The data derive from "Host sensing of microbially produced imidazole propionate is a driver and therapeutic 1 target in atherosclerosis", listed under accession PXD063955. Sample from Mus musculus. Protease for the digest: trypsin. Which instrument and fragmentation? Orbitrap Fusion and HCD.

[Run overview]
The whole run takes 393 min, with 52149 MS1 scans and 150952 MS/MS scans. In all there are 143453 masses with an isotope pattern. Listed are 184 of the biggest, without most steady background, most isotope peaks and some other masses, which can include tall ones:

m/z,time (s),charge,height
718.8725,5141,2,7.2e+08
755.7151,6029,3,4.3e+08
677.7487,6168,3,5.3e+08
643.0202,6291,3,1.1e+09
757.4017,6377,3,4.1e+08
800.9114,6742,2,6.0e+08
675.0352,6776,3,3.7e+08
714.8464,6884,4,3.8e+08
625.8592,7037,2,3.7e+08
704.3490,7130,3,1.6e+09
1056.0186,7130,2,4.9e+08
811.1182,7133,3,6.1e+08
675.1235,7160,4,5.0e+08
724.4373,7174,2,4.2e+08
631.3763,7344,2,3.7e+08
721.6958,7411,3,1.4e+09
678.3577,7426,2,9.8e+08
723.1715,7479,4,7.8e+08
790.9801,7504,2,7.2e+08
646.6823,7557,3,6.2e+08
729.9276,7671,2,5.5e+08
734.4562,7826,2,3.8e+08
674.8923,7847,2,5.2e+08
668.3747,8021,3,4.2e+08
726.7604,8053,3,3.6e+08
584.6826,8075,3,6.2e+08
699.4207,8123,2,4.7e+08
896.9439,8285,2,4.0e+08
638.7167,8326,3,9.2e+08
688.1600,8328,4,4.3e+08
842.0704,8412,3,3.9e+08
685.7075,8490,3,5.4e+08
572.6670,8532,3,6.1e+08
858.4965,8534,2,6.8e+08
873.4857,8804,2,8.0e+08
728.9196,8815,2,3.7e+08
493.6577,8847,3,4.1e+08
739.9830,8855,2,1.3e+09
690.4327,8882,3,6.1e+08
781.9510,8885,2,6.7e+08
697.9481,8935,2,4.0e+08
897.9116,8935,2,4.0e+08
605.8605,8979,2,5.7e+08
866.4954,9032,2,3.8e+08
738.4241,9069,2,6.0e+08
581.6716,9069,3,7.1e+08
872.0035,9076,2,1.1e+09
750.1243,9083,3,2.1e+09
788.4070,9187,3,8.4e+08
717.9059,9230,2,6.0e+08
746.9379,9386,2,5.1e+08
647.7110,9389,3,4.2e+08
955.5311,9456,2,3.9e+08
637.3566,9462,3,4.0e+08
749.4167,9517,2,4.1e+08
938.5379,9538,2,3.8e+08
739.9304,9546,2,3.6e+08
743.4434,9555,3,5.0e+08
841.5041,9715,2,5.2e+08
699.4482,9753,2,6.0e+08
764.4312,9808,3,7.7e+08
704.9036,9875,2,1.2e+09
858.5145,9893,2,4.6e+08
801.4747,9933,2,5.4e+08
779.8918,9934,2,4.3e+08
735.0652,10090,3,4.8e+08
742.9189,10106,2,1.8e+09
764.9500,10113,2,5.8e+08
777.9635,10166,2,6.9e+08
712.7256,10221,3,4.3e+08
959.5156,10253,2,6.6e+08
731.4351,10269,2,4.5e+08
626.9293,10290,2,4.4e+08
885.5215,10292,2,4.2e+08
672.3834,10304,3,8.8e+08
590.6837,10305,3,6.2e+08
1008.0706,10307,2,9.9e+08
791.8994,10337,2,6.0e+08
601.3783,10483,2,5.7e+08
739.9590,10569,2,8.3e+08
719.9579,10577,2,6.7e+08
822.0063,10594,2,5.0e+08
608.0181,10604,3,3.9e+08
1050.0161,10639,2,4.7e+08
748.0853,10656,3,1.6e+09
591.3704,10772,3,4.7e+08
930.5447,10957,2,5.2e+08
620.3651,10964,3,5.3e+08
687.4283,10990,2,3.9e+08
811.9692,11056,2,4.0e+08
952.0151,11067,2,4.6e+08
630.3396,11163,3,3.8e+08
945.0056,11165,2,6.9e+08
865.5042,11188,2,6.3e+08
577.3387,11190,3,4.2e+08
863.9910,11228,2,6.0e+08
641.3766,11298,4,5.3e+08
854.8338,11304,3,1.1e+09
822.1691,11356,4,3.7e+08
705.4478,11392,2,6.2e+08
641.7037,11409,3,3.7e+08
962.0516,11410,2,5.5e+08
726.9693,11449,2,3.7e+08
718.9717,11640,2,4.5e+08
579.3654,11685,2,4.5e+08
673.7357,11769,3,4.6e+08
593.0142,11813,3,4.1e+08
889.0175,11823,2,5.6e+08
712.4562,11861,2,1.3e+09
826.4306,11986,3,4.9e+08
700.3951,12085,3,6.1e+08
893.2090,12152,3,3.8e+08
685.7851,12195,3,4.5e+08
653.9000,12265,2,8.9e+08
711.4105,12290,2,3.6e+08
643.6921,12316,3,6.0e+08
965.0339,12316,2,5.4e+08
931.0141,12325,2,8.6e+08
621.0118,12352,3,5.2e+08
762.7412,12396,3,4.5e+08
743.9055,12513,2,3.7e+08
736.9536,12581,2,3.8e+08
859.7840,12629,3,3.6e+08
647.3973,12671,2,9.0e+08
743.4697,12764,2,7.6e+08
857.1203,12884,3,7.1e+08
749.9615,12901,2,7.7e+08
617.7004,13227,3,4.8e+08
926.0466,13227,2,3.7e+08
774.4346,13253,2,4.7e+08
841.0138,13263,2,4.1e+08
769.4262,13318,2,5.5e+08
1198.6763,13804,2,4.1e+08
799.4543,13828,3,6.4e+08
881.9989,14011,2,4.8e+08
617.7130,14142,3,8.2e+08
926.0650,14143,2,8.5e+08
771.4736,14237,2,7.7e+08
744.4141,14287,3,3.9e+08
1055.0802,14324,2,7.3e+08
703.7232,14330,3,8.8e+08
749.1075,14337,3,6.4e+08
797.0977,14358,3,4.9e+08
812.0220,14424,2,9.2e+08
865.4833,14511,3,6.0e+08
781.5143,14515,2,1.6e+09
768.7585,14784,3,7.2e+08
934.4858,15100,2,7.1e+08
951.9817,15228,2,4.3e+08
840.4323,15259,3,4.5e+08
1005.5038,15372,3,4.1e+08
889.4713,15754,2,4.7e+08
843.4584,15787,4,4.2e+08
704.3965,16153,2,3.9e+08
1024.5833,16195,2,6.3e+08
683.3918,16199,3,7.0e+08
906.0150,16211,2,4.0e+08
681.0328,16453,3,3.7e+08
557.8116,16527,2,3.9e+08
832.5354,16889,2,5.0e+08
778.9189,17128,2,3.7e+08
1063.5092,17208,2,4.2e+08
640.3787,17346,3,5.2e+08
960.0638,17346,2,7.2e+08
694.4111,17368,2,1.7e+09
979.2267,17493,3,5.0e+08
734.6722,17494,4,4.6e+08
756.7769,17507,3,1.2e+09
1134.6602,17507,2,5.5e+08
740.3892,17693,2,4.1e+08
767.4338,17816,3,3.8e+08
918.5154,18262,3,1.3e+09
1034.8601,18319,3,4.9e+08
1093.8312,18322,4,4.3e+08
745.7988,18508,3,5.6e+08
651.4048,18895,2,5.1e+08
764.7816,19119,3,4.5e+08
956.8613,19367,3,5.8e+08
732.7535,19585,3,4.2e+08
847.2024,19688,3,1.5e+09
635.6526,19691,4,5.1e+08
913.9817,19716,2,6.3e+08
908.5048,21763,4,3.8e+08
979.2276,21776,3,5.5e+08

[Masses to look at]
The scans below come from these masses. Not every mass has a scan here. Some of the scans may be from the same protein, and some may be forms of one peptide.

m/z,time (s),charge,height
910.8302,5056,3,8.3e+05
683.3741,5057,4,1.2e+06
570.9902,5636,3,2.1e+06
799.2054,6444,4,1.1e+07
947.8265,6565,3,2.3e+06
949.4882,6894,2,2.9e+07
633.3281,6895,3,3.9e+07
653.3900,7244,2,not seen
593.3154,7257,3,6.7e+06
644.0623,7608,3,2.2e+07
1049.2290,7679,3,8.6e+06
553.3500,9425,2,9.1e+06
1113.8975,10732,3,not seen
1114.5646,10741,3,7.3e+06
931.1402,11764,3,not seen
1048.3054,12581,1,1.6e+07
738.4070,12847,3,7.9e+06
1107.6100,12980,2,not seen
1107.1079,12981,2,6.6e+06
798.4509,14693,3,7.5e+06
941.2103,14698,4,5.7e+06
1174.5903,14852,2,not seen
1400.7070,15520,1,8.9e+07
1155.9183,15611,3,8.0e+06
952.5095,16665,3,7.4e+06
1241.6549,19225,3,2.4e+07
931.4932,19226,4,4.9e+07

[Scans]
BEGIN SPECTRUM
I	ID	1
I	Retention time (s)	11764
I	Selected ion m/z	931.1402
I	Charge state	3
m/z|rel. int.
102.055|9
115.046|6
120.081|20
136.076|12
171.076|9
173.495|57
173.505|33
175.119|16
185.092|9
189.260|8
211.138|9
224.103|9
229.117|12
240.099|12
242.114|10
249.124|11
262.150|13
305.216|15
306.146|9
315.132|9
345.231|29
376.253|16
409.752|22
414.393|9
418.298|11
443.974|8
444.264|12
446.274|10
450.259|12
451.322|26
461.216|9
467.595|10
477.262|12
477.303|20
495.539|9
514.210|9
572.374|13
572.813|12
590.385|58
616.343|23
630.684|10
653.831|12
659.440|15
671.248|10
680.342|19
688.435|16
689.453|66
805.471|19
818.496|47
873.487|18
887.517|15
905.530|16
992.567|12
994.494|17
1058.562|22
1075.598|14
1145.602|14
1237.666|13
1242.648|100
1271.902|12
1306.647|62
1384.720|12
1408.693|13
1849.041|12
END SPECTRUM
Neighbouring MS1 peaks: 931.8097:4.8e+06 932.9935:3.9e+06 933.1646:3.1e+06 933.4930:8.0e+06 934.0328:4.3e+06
Peak assignments: {"y1": 175.119, "y2": 262.150, "y4": 446.274, "y6": 680.342, "y10": 994.494, "y14": 1306.647, "y14++": 653.831, "b1": 376.253, "b2": 477.303, "b3": 590.385, "b4": 689.453, "b5": 818.496, "b6": 905.530, "b7": 992.567, "b10": 1237.666, "b11": 1384.720, "y6-CH4SO": 616.343, "y9-CH4SO": 873.487, "y12-CH4SO": 1058.562, "y13-CH4SO": 1145.602, "y14-CH4SO": 1242.648, "b3-H2O": 572.374, "b6-H2O": 887.517, "b8-H2O": 1075.598, "internal PSG-H2O": 224.103, "internal PSG": 242.114, "internal GFT": 306.146, "imm. E": 102.055, "imm. F": 120.081, "tag ion": 305.216}
Ranking:
1. (+304.21)-ATLVESSTSGFTPSGAGASVSM(+15.99)IASR [secure, 99%]
From: Nuclear autoantigenic sperm protein (Nasp, Q99MD9)

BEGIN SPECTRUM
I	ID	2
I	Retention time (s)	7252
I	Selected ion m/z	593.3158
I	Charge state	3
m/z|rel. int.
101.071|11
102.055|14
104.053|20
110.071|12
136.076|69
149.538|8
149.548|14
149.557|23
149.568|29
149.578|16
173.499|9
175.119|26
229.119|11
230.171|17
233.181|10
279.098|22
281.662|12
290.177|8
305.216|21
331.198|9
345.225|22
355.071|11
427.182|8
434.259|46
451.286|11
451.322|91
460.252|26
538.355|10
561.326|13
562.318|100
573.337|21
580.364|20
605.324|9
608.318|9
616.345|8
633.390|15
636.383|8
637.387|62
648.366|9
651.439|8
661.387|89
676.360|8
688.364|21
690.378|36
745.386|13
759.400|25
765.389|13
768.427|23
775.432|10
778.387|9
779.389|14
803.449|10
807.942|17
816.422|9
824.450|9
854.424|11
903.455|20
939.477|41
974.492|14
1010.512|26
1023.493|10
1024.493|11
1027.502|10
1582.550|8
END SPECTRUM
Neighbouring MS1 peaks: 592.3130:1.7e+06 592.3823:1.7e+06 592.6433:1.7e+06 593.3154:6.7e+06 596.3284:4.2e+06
Peak assignments: {"y1": 451.322, "y2": 580.364, "y3": 637.387, "y4": 768.427, "b1": 434.259, "b2": 562.318, "b3": 661.387, "b4": 824.450, "b5": 939.477, "b6": 1010.512, "a3": 633.390, "internal YD": 279.098, "imm. Q": 101.071, "imm. E": 102.055, "imm. M": 104.053, "imm. Y": 136.076, "tag ion": 305.216}
Ranking:
1. (+304.21)-EQVYDAMGEK(+304.21) [secure, 99%]
From: Nuclear autoantigenic sperm protein (Nasp, Q99MD9)

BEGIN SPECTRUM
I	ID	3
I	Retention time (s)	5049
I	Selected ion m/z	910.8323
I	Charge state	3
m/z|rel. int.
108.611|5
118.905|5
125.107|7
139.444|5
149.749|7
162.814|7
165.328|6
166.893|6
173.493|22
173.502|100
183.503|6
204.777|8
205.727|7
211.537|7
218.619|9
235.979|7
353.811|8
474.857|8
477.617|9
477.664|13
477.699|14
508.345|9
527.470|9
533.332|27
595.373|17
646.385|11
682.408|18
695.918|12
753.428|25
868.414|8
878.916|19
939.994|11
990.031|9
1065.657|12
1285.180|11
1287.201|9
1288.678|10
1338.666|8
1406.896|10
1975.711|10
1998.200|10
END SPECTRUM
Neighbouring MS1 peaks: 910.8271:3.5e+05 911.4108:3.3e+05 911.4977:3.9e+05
Peak assignments: {"y2": 508.345, "y3": 595.373, "y4": 682.408, "b4": 1065.657, "b4++": 533.332, "b6++": 646.385, "b7++": 695.918, "b8++": 753.428, "b13++": 939.994}
Ranking:
1. (+304.21)-AK(+304.21)QEPEVN(+0.98)GGSGDAVSSGK(+304.21) [probable, 90%]
From: Nuclear autoantigenic sperm protein (Nasp, Q99MD9)

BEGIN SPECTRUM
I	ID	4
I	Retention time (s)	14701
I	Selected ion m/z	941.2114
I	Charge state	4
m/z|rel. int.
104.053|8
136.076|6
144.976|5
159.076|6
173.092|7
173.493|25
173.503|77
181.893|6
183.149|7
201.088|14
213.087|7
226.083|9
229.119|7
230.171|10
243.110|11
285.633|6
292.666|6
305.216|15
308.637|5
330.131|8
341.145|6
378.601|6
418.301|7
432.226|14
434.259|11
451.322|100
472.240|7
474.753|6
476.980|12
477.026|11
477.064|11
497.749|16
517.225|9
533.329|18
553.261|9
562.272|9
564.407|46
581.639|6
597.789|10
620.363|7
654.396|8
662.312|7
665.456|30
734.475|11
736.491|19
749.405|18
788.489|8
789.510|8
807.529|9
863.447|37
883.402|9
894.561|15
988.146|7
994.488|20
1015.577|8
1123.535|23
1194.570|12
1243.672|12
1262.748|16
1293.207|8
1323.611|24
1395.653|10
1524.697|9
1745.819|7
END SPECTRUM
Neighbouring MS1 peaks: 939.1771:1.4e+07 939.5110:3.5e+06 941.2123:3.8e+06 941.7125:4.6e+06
Peak assignments: {"y1": 451.322, "y2": 564.407, "y3": 665.456, "y4": 736.491, "y5": 807.529, "y6": 894.561, "b1": 434.259, "b2": 533.329, "b3": 620.363, "b4": 749.405, "b5": 863.447, "b6": 994.488, "b7": 1123.535, "b8": 1194.570, "b9": 1323.611, "internal GT": 159.076, "internal TA": 173.092, "internal EA": 201.088, "internal VE": 229.119, "internal NQ": 243.110, "internal EAE": 330.131, "imm. M": 104.053, "tag ion": 305.216}
Ranking:
1. (+304.21)-EVSENMEAEAENQAESQTAEGTVESAATIK(+304.21) [secure, 99%]
From: Nuclear autoantigenic sperm protein (Nasp, Q99MD9)

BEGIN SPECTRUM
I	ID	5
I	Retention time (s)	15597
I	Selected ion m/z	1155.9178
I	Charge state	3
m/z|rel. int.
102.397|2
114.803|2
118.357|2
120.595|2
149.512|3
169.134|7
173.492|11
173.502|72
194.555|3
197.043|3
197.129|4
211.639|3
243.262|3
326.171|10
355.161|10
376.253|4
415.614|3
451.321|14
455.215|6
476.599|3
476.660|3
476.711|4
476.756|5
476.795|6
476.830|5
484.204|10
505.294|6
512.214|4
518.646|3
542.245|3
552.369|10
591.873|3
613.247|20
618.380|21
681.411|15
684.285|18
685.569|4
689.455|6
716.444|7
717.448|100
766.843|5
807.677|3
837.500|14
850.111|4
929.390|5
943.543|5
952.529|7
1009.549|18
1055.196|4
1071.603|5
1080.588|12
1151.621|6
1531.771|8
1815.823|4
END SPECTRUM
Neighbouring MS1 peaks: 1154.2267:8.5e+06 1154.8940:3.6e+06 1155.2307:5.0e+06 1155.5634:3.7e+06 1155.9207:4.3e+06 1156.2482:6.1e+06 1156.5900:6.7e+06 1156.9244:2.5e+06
Peak assignments: {"y1": 451.321, "y2": 552.369, "y3": 681.411, "y5": 837.500, "y6": 952.529, "y7": 1009.549, "y8": 1080.588, "y9": 1151.621, "b1": 376.253, "b2": 505.294, "b3": 618.380, "b4": 717.448, "b6": 943.543, "b7": 1071.603, "b11": 1531.771, "a4": 689.455, "internal VP-CO": 169.134, "internal VP": 197.129, "internal VPE": 326.171, "internal PEQ": 355.161, "internal PVEE": 455.215, "internal PEQE": 484.204, "internal PVEES": 542.245, "internal PEQEE": 613.247, "internal PEQEEA": 684.285}
Ranking:
1. (+304.21)-AELVPEQEEAMLPVEESEAAGDGVETK(+304.21) [secure, 99%]
From: Nuclear autoantigenic sperm protein (Nasp, Q99MD9)

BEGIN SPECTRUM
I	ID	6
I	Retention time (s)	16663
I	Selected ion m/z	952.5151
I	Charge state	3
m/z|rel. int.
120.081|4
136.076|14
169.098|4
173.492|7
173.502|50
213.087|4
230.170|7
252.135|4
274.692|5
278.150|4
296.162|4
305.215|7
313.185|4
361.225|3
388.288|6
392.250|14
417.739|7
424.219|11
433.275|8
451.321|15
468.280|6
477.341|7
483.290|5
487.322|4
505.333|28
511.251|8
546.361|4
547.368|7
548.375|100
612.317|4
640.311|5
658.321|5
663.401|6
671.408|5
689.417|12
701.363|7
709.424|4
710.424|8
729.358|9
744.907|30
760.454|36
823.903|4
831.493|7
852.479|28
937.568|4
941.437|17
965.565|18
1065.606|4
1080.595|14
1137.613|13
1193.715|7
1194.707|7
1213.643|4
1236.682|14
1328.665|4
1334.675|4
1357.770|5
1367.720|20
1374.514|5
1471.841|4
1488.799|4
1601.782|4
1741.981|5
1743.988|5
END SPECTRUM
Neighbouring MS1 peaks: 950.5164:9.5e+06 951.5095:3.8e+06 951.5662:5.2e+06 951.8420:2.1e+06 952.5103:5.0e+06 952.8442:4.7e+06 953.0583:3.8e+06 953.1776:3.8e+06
Peak assignments: {"y1": 451.321, "y2": 548.375, "y2++": 274.692, "y3": 663.401, "y4": 760.454, "y5": 831.493, "y11": 1488.799, "y11++": 744.907, "b1": 392.250, "b2": 505.333, "b4": 689.417, "b5": 852.479, "b6": 965.565, "b7": 1080.595, "b8": 1137.613, "b9": 1236.682, "b10": 1367.720, "b2-H2O": 487.322, "b4-H2O": 671.408, "a2": 477.341, "a6": 937.568, "internal AP": 169.098, "internal PD": 213.087, "internal PPT-H2O": 278.150, "internal PPT": 296.162, "internal PPTQ": 424.219, "internal PPTQS": 511.251, "internal PPTQSF": 658.321, "imm. F": 120.081, "imm. Y": 136.076, "tag ion": 305.215}
Ranking:
1. (+304.21)-SLPSYLN(+0.98)GVMPPTQSFAPDPK(+304.21) [secure, 99%]
From: ERBB receptor feedback inhibitor 1 (Errfi1, Q99JZ7)

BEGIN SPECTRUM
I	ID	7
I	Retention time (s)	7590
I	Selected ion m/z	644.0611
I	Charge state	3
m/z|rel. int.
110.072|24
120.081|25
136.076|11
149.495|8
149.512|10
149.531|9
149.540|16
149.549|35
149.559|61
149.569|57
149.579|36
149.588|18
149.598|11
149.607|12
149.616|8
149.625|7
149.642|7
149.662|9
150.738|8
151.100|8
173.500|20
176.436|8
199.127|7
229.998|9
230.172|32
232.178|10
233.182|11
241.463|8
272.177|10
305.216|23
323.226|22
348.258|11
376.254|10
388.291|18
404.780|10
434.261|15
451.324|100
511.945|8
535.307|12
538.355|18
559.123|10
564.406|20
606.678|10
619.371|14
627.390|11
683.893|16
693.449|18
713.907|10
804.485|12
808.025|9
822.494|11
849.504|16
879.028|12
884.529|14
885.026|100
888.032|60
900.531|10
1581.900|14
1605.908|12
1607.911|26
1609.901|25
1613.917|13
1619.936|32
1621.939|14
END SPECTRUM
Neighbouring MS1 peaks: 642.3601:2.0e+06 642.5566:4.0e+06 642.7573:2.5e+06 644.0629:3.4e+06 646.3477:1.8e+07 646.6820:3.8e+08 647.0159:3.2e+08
Peak assignments: {"y1": 451.324, "y2": 564.406, "y3": 693.449, "y4": 822.494, "b1": 434.261, "b5++": 619.371, "b6++": 683.893, "y4-H2O": 804.485, "tag ion": 305.216}
Ranking:
1. (+304.21)-EK(+304.21)EIEELK(+304.21) [secure, 98%]
From: Nuclear autoantigenic sperm protein (Nasp, Q99MD9) (or a close relative)

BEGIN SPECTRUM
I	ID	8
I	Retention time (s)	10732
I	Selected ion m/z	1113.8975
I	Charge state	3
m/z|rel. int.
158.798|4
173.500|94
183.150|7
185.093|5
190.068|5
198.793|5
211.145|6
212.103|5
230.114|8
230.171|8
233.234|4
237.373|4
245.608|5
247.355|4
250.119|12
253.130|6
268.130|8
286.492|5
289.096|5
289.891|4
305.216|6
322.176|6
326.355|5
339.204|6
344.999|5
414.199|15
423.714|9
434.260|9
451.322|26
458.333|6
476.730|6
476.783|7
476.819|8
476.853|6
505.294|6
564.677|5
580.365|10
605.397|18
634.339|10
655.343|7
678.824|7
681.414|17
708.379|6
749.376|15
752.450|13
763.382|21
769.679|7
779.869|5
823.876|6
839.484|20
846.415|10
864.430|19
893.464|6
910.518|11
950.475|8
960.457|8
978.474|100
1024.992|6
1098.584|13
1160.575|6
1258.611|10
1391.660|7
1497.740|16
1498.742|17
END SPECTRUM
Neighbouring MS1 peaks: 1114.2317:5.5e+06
Peak assignments: {"y1": 451.322, "y2": 580.365, "y3": 681.414, "y4": 752.450, "y5": 839.484, "y6": 910.518, "y8": 1098.584, "y9": 1258.611, "y12": 1497.740, "y12++": 749.376, "b1": 434.260, "b2": 505.294, "b3": 634.339, "b4": 763.382, "b5": 864.430, "b6": 978.474, "b10": 1391.660, "b5-H2O": 846.415, "b6-H2O": 960.457, "a6": 950.475, "internal PL-CO": 183.150, "internal PS": 185.093, "internal PL": 211.145, "internal NP": 212.103, "internal TQ": 230.114, "internal AC(+57.02)G": 289.096, "internal IQP": 339.204, "internal PSTQ": 414.199, "internal PSTQIQ": 655.343, "tag ion": 305.216, "y12 iso1": 1498.742}
Ranking:
1. (+304.21)-EAEETNPSTQIQPLPAAC(+57.02)GMASATEK(+304.21) [secure, 99%]
From: ERBB receptor feedback inhibitor 1 (Errfi1, Q99JZ7)

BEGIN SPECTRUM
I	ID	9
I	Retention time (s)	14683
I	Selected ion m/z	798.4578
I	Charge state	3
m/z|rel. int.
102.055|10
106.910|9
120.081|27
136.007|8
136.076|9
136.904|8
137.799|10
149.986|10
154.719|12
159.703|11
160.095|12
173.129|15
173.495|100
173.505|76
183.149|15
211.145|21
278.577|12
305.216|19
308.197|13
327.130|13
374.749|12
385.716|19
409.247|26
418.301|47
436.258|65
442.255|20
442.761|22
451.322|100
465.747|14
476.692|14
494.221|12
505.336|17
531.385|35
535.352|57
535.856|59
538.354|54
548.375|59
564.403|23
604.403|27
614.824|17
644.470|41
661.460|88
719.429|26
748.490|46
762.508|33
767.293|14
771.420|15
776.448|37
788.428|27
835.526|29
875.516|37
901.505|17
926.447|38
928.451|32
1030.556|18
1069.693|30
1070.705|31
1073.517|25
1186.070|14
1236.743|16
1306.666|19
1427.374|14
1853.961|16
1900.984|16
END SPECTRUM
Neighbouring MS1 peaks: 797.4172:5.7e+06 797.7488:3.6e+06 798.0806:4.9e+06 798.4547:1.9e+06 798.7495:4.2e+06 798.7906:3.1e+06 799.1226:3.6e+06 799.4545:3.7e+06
Peak assignments: {"y1": 451.322, "y2": 564.403, "y3": 661.460, "y4": 762.508, "y7": 1069.693, "y7++": 535.352, "b1": 418.301, "b2": 505.336, "b3": 604.403, "b4": 719.429, "b5": 776.448, "b6": 875.516, "b10-H2O": 1306.666, "internal PPL": 308.197, "internal TPPL": 409.247, "tag ion": 305.216, "y7++ iso1": 535.856, "y7 iso1": 1070.705}
Ranking:
1. (+304.21)-LSVN(+0.98)GVC(+57.02)TSTPPLTPIK(+304.21) [secure, 99%]
From: ERBB receptor feedback inhibitor 1 (Errfi1, Q99JZ7)

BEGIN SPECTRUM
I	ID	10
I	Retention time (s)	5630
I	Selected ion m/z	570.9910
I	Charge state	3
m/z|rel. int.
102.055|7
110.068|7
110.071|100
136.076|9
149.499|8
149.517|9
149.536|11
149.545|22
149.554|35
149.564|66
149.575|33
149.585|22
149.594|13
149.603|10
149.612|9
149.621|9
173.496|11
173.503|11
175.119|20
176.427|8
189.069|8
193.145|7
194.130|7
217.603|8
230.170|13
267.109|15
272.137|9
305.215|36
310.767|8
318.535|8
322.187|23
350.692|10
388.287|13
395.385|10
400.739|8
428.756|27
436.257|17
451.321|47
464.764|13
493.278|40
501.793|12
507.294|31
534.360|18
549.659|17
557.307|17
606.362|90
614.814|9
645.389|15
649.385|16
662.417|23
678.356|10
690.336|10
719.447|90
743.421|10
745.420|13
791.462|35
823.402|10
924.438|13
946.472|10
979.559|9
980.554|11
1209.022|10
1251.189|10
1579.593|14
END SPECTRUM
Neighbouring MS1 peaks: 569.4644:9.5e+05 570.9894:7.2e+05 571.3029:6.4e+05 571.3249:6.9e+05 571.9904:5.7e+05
Peak assignments: {"y1": 451.321, "b1": 436.257, "b2": 507.294, "b3": 606.362, "b4": 719.447, "b5++": 428.756, "b6++": 493.278, "b7++": 557.307, "y2-CH4SO": 534.360, "y3-CH4SO": 662.417, "y4-CH4SO": 791.462, "p-CH4SO+++": 549.659, "imm. E": 102.055, "imm. H": 110.071, "tag ion": 305.215}
Ranking:
1. (+304.21)-MAVLHEQM(+15.99)K(+304.21) [secure, 99%]
From: Nuclear autoantigenic sperm protein (Nasp, Q99MD9)

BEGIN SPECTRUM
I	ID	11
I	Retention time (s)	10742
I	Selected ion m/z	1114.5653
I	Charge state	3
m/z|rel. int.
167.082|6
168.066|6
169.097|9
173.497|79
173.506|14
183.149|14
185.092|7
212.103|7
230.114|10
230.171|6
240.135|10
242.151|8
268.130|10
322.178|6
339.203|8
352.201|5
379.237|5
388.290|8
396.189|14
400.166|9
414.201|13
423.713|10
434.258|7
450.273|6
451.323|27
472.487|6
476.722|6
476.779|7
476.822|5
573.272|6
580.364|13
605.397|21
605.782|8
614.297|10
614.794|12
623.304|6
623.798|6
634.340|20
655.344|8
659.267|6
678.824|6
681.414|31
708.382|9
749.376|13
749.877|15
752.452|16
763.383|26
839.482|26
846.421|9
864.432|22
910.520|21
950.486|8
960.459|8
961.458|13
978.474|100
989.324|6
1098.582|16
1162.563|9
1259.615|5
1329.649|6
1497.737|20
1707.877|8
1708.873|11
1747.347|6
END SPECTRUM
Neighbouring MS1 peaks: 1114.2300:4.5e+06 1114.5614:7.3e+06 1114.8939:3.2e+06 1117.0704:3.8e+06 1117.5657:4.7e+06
Peak assignments: {"y1": 451.323, "y2": 580.364, "y3": 681.414, "y4": 752.452, "y5": 839.482, "y6": 910.520, "y8": 1098.582, "y10": 1329.649, "y12": 1497.737, "y12++": 749.376, "y14": 1707.877, "b1": 434.258, "b3": 634.340, "b4": 763.383, "b5": 864.432, "b6": 978.474, "b8": 1162.563, "b5-H2O": 846.421, "b6-H2O": 960.459, "b6-NH3": 961.458, "a6": 950.486, "internal PS-H2O": 167.082, "internal PA": 169.097, "internal PS": 185.092, "internal NP": 212.103, "internal TQ": 230.114, "internal PAA": 240.135, "internal QI": 242.151, "internal IQP": 339.203, "internal PLPA": 379.237, "internal PAAC(+57.02)": 400.166, "internal PSTQ": 414.201, "internal PLPAA": 450.273, "internal PSTQIQ": 655.344, "y12++ iso1": 749.877, "y14 iso1": 1708.873}
Ranking:
1. (+304.21)-EAEETNPSTQIQPLPAAC(+57.02)GMASATEK(+304.21) via the M+2 peak [secure, 98%]
From: ERBB receptor feedback inhibitor 1 (Errfi1, Q99JZ7)

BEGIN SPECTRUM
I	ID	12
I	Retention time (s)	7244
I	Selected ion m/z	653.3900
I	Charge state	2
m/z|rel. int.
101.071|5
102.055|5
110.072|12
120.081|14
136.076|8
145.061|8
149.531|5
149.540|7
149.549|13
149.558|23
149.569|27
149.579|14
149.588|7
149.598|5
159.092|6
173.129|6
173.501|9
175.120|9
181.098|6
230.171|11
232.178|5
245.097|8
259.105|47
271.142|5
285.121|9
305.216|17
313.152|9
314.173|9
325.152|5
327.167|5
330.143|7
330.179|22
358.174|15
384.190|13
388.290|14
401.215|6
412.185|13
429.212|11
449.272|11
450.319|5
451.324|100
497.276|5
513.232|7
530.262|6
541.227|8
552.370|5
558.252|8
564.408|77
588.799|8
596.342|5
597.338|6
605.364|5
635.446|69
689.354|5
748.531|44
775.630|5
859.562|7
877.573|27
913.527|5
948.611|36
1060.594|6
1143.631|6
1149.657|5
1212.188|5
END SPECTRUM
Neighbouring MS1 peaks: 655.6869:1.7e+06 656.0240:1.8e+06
Peak assignments: {"y1": 451.324, "y2": 564.408, "y3": 635.446, "y4": 748.531, "y5": 877.573, "y6": 948.611, "b2": 145.061, "b3": 259.105, "b4": 358.174, "b5": 429.212, "b6": 558.252, "y5-H2O": 859.562, "b5-NH3": 412.185, "b6-NH3": 541.227, "a4": 330.179, "a5": 401.215, "a6": 530.262, "internal GNV": 271.142, "internal AEL": 314.173, "imm. E": 102.055, "tag ion": 305.216}
Ranking:
1. SGNVAELALK(+304.21) [secure, 99%]
From: Nuclear autoantigenic sperm protein (Nasp, Q99MD9)

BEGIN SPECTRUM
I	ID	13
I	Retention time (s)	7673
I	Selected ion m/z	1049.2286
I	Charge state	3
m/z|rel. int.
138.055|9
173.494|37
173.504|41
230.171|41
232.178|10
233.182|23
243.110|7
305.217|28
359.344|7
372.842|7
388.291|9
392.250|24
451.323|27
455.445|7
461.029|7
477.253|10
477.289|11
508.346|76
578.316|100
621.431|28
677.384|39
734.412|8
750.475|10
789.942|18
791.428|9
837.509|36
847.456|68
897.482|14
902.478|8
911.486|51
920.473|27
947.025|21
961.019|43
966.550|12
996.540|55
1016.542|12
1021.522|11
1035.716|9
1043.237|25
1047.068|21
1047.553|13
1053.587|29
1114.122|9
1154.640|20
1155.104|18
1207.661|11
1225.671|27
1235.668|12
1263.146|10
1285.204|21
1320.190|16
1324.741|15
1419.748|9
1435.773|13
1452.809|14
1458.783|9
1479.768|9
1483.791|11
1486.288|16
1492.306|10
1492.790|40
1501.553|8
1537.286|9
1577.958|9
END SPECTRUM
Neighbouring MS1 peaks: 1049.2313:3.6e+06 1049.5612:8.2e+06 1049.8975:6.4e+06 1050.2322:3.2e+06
Peak assignments: {"y1": 451.323, "y2": 508.346, "y3": 621.431, "y4": 750.475, "y5": 837.509, "y6": 966.550, "y7": 1053.587, "y8": 1154.640, "y9": 1225.671, "y10": 1324.741, "y11": 1452.809, "b1": 392.250, "b3": 578.316, "b4": 677.384, "b5": 734.412, "b6": 791.428, "b7": 920.473, "b10++": 789.942, "b11++": 847.456, "b12++": 911.486, "b13++": 961.019, "b14++": 996.540, "b15++": 1047.068, "b17++": 1155.104, "b19++": 1263.146, "y9-H2O": 1207.661, "y11-NH3": 1435.773, "b12-H2O++": 902.478, "p-H2O+++": 1043.237, "tag ion": 305.217}
Ranking:
1. (+304.21)-SADVGGEEPK(+304.21)DQVATSESELGK(+304.21) [secure, 99%]
From: Nuclear autoantigenic sperm protein (Nasp, Q99MD9)

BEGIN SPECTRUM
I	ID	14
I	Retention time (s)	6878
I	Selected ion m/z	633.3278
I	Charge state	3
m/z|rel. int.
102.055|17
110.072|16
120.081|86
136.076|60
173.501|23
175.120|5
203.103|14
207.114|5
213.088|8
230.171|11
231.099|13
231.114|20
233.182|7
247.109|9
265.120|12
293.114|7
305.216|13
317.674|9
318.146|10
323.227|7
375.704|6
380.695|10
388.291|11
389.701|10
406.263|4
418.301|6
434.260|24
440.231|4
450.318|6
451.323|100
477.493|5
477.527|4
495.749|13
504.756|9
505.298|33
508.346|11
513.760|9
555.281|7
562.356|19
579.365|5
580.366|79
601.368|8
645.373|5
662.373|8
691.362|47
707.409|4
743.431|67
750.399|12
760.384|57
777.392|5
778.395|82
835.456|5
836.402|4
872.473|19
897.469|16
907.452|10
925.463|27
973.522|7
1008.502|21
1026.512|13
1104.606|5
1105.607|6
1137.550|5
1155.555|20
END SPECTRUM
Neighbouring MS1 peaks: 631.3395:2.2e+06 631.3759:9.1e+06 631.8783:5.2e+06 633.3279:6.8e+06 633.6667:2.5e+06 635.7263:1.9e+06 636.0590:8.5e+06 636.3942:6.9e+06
Peak assignments: {"y1": 451.323, "y2": 580.366, "y3": 743.431, "y4": 872.473, "y5": 973.522, "b1": 434.260, "b2": 505.298, "b4": 691.362, "b5": 778.395, "b6": 925.463, "b7": 1026.512, "b8": 1155.555, "y2-H2O": 562.356, "b5-H2O": 760.384, "b6-H2O": 907.452, "b7-H2O": 1008.502, "b8-H2O": 1137.550, "a1": 406.263, "a5": 750.399, "a6": 897.469, "internal TE-CO": 203.103, "internal TE-H2O": 213.088, "internal TE": 231.099, "internal EY-CO": 265.120, "internal EY": 293.114, "imm. E": 102.055, "imm. F": 120.081, "imm. Y": 136.076, "tag ion": 305.216}
Ranking:
1. (+304.21)-EAEGSFTEYEK(+304.21) [secure, 99%]
From: Nuclear autoantigenic sperm protein (Nasp, Q99MD9)

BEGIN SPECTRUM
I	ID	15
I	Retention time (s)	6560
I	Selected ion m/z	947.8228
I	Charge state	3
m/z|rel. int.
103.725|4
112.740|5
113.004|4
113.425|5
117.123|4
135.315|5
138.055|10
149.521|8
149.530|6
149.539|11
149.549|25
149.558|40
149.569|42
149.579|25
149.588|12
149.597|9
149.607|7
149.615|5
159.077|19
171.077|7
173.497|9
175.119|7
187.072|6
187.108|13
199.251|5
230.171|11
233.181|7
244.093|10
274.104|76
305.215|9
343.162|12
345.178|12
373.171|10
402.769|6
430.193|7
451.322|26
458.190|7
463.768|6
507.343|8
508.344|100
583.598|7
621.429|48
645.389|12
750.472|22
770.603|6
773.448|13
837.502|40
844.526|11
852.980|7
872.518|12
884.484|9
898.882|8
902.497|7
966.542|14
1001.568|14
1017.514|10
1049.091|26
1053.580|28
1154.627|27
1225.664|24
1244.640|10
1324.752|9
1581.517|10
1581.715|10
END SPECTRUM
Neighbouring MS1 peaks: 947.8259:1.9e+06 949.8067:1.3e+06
Against scan 13, this peptide measures about 304.22 Da lighter. The peaks in common include that scan's y2, y3, y4, y5, y6, y7, y8 and y9. Moved by the same mass: that scan's b3 to 274.104, b4 to 373.171, b5 to 430.193.
Peak assignments: {"y1": 451.322, "y2": 508.344, "y3": 621.429, "y4": 750.472, "y5": 837.502, "y6": 966.542, "y7": 1053.580, "y8": 1154.627, "y9": 1225.664, "y14++": 1049.091, "b2": 159.077, "b3": 274.104, "b4": 373.171, "b5": 430.193, "a4": 345.178, "internal AD": 187.072, "internal DQ": 244.093, "internal DQV": 343.162, "internal PK(+304.21)D": 645.389, "internal PK(+304.21)DQ": 773.448, "internal PK(+304.21)DQV": 872.518, "tag ion": 305.215}
Ranking:
1. SADVGGEEPK(+304.21)DQVATSESELGK(+304.21) [secure, 99%]
From: Nuclear autoantigenic sperm protein (Nasp, Q99MD9)

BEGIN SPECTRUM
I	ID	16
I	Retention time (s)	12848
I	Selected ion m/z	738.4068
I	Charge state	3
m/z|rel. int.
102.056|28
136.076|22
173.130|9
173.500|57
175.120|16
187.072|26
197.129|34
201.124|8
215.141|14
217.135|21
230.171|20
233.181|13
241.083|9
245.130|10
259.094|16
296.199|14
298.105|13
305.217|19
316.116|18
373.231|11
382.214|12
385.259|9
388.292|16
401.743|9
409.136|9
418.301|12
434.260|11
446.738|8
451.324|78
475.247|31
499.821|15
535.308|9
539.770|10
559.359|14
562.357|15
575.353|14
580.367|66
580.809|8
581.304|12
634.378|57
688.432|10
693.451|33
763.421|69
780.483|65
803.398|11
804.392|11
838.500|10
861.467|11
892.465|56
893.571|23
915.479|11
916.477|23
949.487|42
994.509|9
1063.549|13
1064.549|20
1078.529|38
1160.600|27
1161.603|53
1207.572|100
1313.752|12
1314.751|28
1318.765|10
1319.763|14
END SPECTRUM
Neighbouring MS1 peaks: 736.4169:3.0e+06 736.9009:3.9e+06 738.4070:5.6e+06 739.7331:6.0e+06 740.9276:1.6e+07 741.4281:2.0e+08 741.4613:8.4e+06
Peak assignments: {"y1": 451.324, "y2": 580.367, "y3": 693.451, "y4": 780.483, "y5": 893.571, "b1": 434.260, "b2": 535.308, "b3": 634.378, "b4": 763.421, "b5": 892.465, "b6": 949.487, "b7": 1078.529, "b8": 1207.572, "y2-H2O": 562.357, "internal TV-CO": 173.130, "internal EG": 187.072, "internal TV": 201.124, "internal EE-H2O": 241.083, "internal EE": 259.094, "internal EEG-H2O": 298.105, "internal EEG": 316.116, "imm. E": 102.056, "tag ion": 305.217}
Ranking:
1. (+304.21)-ETVEEGEEIISLEK(+304.21) [secure, 99%]
From: Nuclear autoantigenic sperm protein (Nasp, Q99MD9)

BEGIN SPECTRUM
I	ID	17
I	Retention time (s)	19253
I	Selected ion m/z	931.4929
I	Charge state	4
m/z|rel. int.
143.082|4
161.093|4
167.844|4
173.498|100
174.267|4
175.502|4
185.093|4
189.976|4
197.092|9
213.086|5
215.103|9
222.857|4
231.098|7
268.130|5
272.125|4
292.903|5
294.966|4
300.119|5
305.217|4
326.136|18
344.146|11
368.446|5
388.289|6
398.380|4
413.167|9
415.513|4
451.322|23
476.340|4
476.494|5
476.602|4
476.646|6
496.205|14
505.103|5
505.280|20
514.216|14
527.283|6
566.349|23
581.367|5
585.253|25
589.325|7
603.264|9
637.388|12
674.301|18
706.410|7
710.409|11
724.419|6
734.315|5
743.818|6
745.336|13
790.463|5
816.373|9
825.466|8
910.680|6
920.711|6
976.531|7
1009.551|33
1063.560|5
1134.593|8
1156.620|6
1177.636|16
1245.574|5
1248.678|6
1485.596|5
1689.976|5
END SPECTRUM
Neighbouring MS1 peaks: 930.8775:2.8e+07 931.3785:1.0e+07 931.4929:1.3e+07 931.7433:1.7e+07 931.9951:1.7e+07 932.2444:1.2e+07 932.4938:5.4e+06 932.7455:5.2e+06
Peak assignments: {"y1": 451.322, "y2": 566.349, "y3": 637.388, "y4": 724.419, "y5": 825.466, "y7": 1009.551, "y7++": 505.280, "y9": 1177.636, "y9++": 589.325, "y10": 1248.678, "b2": 215.103, "b3": 344.146, "b6": 603.264, "b7": 674.301, "b8": 745.336, "b9": 816.373, "y4-H2O": 706.410, "y8-NH3": 1063.560, "b2-H2O": 197.092, "b3-H2O": 326.136, "b4-H2O": 413.167, "b5-H2O": 514.216, "b6-H2O": 585.253, "internal AA": 143.082, "internal PS": 185.093, "internal TE-H2O": 213.086, "internal TE": 231.098, "internal AAE": 272.125, "internal DK(+304.21)IE": 790.463, "tag ion": 305.217}
Ranking:
1. (+42.01)-ATESTAAAAIAAELVSADK(+304.21)IEDAPAPSTSADK(+304.21) [probable, 90%]
From: Nuclear autoantigenic sperm protein (Nasp, Q99MD9)

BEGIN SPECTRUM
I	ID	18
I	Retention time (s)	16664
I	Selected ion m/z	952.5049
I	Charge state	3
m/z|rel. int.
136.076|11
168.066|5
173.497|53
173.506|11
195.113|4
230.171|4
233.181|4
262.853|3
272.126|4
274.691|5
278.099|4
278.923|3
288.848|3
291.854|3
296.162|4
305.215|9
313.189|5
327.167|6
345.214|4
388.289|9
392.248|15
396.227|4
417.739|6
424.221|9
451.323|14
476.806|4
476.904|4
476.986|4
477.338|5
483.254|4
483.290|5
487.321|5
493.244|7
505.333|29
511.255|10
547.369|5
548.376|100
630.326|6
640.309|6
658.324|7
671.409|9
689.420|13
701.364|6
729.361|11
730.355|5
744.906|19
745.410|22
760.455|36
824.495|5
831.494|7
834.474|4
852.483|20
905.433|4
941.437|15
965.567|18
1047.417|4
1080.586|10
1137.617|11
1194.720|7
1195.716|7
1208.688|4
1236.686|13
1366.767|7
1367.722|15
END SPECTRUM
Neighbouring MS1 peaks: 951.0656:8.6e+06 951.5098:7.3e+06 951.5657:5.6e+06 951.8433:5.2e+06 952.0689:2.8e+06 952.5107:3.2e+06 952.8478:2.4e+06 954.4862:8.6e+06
Same precursor as scan 6 and at about the same time. The peaks in common include that scan's b9, b10, y1, y2, y2++, y4, y5 and y11++.
Peak assignments: {"y1": 451.323, "y2": 548.376, "y2++": 274.691, "y4": 760.455, "y5": 831.494, "y11++": 744.906, "b1": 392.248, "b2": 505.333, "b4": 689.420, "b5": 852.483, "b6": 965.567, "b7": 1080.586, "b8": 1137.617, "b9": 1236.686, "b10": 1367.722, "b2-H2O": 487.321, "b4-H2O": 671.409, "b5-H2O": 834.474, "a2": 477.338, "a9": 1208.688, "internal PP": 195.113, "internal N(+0.98)GV": 272.126, "internal PPT": 296.162, "internal PTQ": 327.167, "internal PPTQ": 424.221, "internal PPTQS": 511.255, "internal PPTQSF": 658.324, "imm. Y": 136.076, "tag ion": 305.215, "y11++ iso1": 745.410}
Ranking:
1. (+304.21)-SLPSYLN(+0.98)GVMPPTQSFAPDPK(+304.21) [secure, 99%]
From: ERBB receptor feedback inhibitor 1 (Errfi1, Q99JZ7)

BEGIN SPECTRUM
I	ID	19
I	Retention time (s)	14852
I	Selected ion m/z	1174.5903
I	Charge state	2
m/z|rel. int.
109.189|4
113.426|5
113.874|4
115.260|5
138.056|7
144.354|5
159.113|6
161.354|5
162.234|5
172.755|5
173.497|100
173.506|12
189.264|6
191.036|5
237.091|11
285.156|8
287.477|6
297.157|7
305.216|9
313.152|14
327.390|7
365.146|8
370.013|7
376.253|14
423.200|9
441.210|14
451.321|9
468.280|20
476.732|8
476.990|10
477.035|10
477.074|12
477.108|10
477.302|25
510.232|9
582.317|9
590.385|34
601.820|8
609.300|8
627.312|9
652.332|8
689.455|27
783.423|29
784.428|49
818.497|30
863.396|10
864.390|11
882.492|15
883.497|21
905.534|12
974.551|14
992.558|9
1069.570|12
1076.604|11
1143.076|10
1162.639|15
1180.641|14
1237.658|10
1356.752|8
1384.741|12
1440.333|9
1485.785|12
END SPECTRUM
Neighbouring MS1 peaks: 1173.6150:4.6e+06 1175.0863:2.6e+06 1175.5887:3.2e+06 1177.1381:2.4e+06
Compared with scan 1, this peptide measures about 443.23 Da lighter. Shared peaks include scan 1's b2, b3, b4, b5, b6, b7, b10 and b11. Moved by the same mass: scan 1's y14 to 863.396 (y10 here).
Peak assignments: {"y2": 237.091, "y10": 863.396, "b1": 376.253, "b2": 477.302, "b3": 590.385, "b4": 689.455, "b5": 818.497, "b6": 905.534, "b7": 992.558, "b9": 1180.641, "b10": 1237.658, "b11": 1384.741, "b12": 1485.785, "b7-H2O": 974.551, "b9-H2O": 1162.639, "internal PSGA": 313.152, "internal PSGAGA": 441.210, "tag ion": 305.216}
Ranking:
1. (+304.21)-ATLVESSTSGFTPSGAGASVSM [secure, 99%]
From: Nuclear autoantigenic sperm protein (Nasp, Q99MD9)

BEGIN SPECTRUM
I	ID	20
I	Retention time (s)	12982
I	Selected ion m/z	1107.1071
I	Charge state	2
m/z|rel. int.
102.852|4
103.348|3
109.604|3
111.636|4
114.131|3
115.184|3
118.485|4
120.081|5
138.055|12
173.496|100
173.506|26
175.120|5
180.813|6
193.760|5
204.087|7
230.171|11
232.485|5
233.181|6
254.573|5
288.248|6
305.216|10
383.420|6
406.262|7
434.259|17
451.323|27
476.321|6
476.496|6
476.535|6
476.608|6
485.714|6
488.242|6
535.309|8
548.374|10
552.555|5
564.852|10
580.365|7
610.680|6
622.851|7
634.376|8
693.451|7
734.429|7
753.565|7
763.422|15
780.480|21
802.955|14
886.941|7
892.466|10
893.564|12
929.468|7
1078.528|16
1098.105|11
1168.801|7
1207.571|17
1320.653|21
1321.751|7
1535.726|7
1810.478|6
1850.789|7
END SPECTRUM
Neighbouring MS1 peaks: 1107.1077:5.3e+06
Same neutral mass as scan 16, at another charge, but 2 min later. Recurring here: that scan's b5, b7, b8, y1, y2, y3, y4 and y5.
Peak assignments: {"y1": 451.323, "y2": 580.365, "y3": 693.451, "y4": 780.480, "y5": 893.564, "y9": 1321.751, "b1": 434.259, "b2": 535.309, "b3": 634.376, "b4": 763.422, "b5": 892.466, "b7": 1078.528, "b8": 1207.571, "b9": 1320.653, "a1": 406.262, "p-H2O++": 1098.105, "tag ion": 305.216}
Ranking:
1. (+304.21)-ETVEEGEEIISLEK(+304.21) [secure, 99%]
From: Nuclear autoantigenic sperm protein (Nasp, Q99MD9)

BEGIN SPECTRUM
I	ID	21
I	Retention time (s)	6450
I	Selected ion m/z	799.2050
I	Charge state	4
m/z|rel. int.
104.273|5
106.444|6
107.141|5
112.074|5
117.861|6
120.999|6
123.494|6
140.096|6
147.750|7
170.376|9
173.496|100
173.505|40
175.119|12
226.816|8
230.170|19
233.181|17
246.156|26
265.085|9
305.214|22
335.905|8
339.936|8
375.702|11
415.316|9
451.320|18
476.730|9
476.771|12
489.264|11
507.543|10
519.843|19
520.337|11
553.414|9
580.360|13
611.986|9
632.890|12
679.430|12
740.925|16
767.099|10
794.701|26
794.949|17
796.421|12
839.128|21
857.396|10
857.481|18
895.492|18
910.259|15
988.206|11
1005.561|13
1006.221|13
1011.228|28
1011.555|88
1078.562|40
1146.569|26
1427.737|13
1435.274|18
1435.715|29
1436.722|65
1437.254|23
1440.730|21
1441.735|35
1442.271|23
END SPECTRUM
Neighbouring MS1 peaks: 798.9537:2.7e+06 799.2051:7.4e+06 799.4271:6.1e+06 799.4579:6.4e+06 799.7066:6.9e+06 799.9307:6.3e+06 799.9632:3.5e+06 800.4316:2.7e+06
Peak assignments: {"y1": 451.320, "y2": 580.360, "y3": 679.430, "y5": 895.492, "y9++": 857.481, "y13++": 1078.562, "b4++": 519.843, "b6++": 632.890, "b8++": 740.925, "b12+++": 767.099, "b14+++": 839.128, "p-H2O++++": 794.701, "p-NH3++++": 794.949, "tag ion": 305.214}
Ranking:
1. (+304.21)-SLTK(+304.21)PETDK(+304.21)EQESEVEK(+304.21) [probable, 90%]
From: Nuclear autoantigenic sperm protein (Nasp, Q99MD9)

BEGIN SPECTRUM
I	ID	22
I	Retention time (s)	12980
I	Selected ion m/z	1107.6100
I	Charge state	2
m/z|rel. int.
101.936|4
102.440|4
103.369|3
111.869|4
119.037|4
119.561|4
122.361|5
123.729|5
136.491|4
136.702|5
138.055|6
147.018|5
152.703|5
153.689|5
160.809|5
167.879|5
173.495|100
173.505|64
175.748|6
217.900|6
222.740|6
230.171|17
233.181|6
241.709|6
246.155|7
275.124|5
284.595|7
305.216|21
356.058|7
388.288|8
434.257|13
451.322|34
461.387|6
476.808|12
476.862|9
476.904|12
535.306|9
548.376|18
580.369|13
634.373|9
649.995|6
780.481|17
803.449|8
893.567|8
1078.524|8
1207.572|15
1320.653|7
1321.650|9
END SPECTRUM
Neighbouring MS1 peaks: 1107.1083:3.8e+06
Peak assignments: {"y1": 451.322, "y2": 580.369, "y4": 780.481, "y5": 893.567, "b1": 434.257, "b2": 535.306, "b3": 634.373, "b7": 1078.524, "b8": 1207.572, "b9": 1320.653, "tag ion": 305.216, "b9 iso1": 1321.650}
Ranking:
1. (+304.21)-ETVEEGEEIISLEK(+304.21) via the M+1 peak [secure, 99%]
From: Nuclear autoantigenic sperm protein (Nasp, Q99MD9)

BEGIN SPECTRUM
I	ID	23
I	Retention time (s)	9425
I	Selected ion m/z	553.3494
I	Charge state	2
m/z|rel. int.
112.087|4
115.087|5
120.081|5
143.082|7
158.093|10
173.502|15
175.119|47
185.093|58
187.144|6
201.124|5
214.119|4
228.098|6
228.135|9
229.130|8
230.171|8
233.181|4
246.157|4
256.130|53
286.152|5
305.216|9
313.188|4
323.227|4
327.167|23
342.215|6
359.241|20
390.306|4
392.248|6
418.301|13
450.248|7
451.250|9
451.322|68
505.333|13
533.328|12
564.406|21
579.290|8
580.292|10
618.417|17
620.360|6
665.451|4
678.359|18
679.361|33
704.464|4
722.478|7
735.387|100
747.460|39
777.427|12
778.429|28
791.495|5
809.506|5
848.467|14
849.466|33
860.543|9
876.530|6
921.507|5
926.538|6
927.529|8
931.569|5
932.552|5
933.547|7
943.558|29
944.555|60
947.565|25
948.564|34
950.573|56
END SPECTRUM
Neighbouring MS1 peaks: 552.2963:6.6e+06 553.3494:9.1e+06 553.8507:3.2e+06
Peak assignments: {"y1": 175.119, "y2": 246.157, "y3": 359.241, "b1": 392.248, "b2": 505.333, "b3": 618.417, "b4": 747.460, "b5": 860.543, "y1-NH3": 158.093, "y2-NH3": 229.130, "y3-NH3": 342.215, "imm. R-NH3": 112.087, "tag ion": 305.216}
Ranking:
1. (+304.21)-SLLELAR [secure, 99%]
From: Nuclear autoantigenic sperm protein (Nasp, Q99MD9)

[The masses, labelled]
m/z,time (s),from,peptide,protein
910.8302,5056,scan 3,(+304.21)-AK(+304.21)QEPEVN(+0.98)GGSGDAVSSGK(+304.21),Nasp
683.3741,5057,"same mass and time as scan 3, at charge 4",(+304.21)-AK(+304.21)QEPEVN(+0.98)GGSGDAVSSGK(+304.21),Nasp
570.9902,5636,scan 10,(+304.21)-MAVLHEQM(+15.99)K(+304.21),Nasp
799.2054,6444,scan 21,(+304.21)-SLTK(+304.21)PETDK(+304.21)EQESEVEK(+304.21),Nasp
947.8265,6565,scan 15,SADVGGEEPK(+304.21)DQVATSESELGK(+304.21),Nasp
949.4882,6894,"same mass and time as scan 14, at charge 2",(+304.21)-EAEGSFTEYEK(+304.21),Nasp
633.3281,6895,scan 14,(+304.21)-EAEGSFTEYEK(+304.21),Nasp
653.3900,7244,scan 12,SGNVAELALK(+304.21),Nasp
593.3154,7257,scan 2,(+304.21)-EQVYDAMGEK(+304.21),Nasp
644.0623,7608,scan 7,(+304.21)-EK(+304.21)EIEELK(+304.21),Nasp (or a close relative)
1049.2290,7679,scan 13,(+304.21)-SADVGGEEPK(+304.21)DQVATSESELGK(+304.21),Nasp
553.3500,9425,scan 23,(+304.21)-SLLELAR,Nasp
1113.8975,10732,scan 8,(+304.21)-EAEETNPSTQIQPLPAAC(+57.02)GMASATEK(+304.21),Errfi1
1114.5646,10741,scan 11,(+304.21)-EAEETNPSTQIQPLPAAC(+57.02)GMASATEK(+304.21) via the M+2 peak,Errfi1
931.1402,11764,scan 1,(+304.21)-ATLVESSTSGFTPSGAGASVSM(+15.99)IASR,Nasp
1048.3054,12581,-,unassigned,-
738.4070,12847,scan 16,(+304.21)-ETVEEGEEIISLEK(+304.21),Nasp
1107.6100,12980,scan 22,(+304.21)-ETVEEGEEIISLEK(+304.21) via the M+1 peak,Nasp
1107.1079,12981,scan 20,(+304.21)-ETVEEGEEIISLEK(+304.21),Nasp
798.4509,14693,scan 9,(+304.21)-LSVN(+0.98)GVC(+57.02)TSTPPLTPIK(+304.21),Errfi1
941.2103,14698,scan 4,(+304.21)-EVSENMEAEAENQAESQTAEGTVESAATIK(+304.21),Nasp
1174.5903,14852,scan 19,(+304.21)-ATLVESSTSGFTPSGAGASVSM,Nasp
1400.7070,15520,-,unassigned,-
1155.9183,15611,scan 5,(+304.21)-AELVPEQEEAMLPVEESEAAGDGVETK(+304.21),Nasp
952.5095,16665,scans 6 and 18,(+304.21)-SLPSYLN(+0.98)GVMPPTQSFAPDPK(+304.21),Errfi1
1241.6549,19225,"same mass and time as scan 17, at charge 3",(+42.01)-ATESTAAAAIAAELVSADK(+304.21)IEDAPAPSTSADK(+304.21),Nasp
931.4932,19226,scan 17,(+42.01)-ATESTAAAAIAAELVSADK(+304.21)IEDAPAPSTSADK(+304.21),Nasp

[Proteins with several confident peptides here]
- Scans 1, 2, 3, 4, 5, 7, 10, 12, 13, 14, 15, 16, 17, 19, 20, 21, 22 and 23: 15 peptides of Nuclear autoantigenic sperm protein (Nasp, Q99MD9). These scans cover residues 2-33, 94-100, 145-154, 163-179, 255-268, 304-325, 402-428, 604-629, 648-683 and 721-769 of its 773 residues. 1 of the peptides could also come from a close relative.
- Scans 6, 8, 9, 11 and 18: 3 peptides of ERBB receptor feedback inhibitor 1 (Errfi1, Q99JZ7). These scans cover residues 117-133, 336-356 and 412-437 of its 461 residues.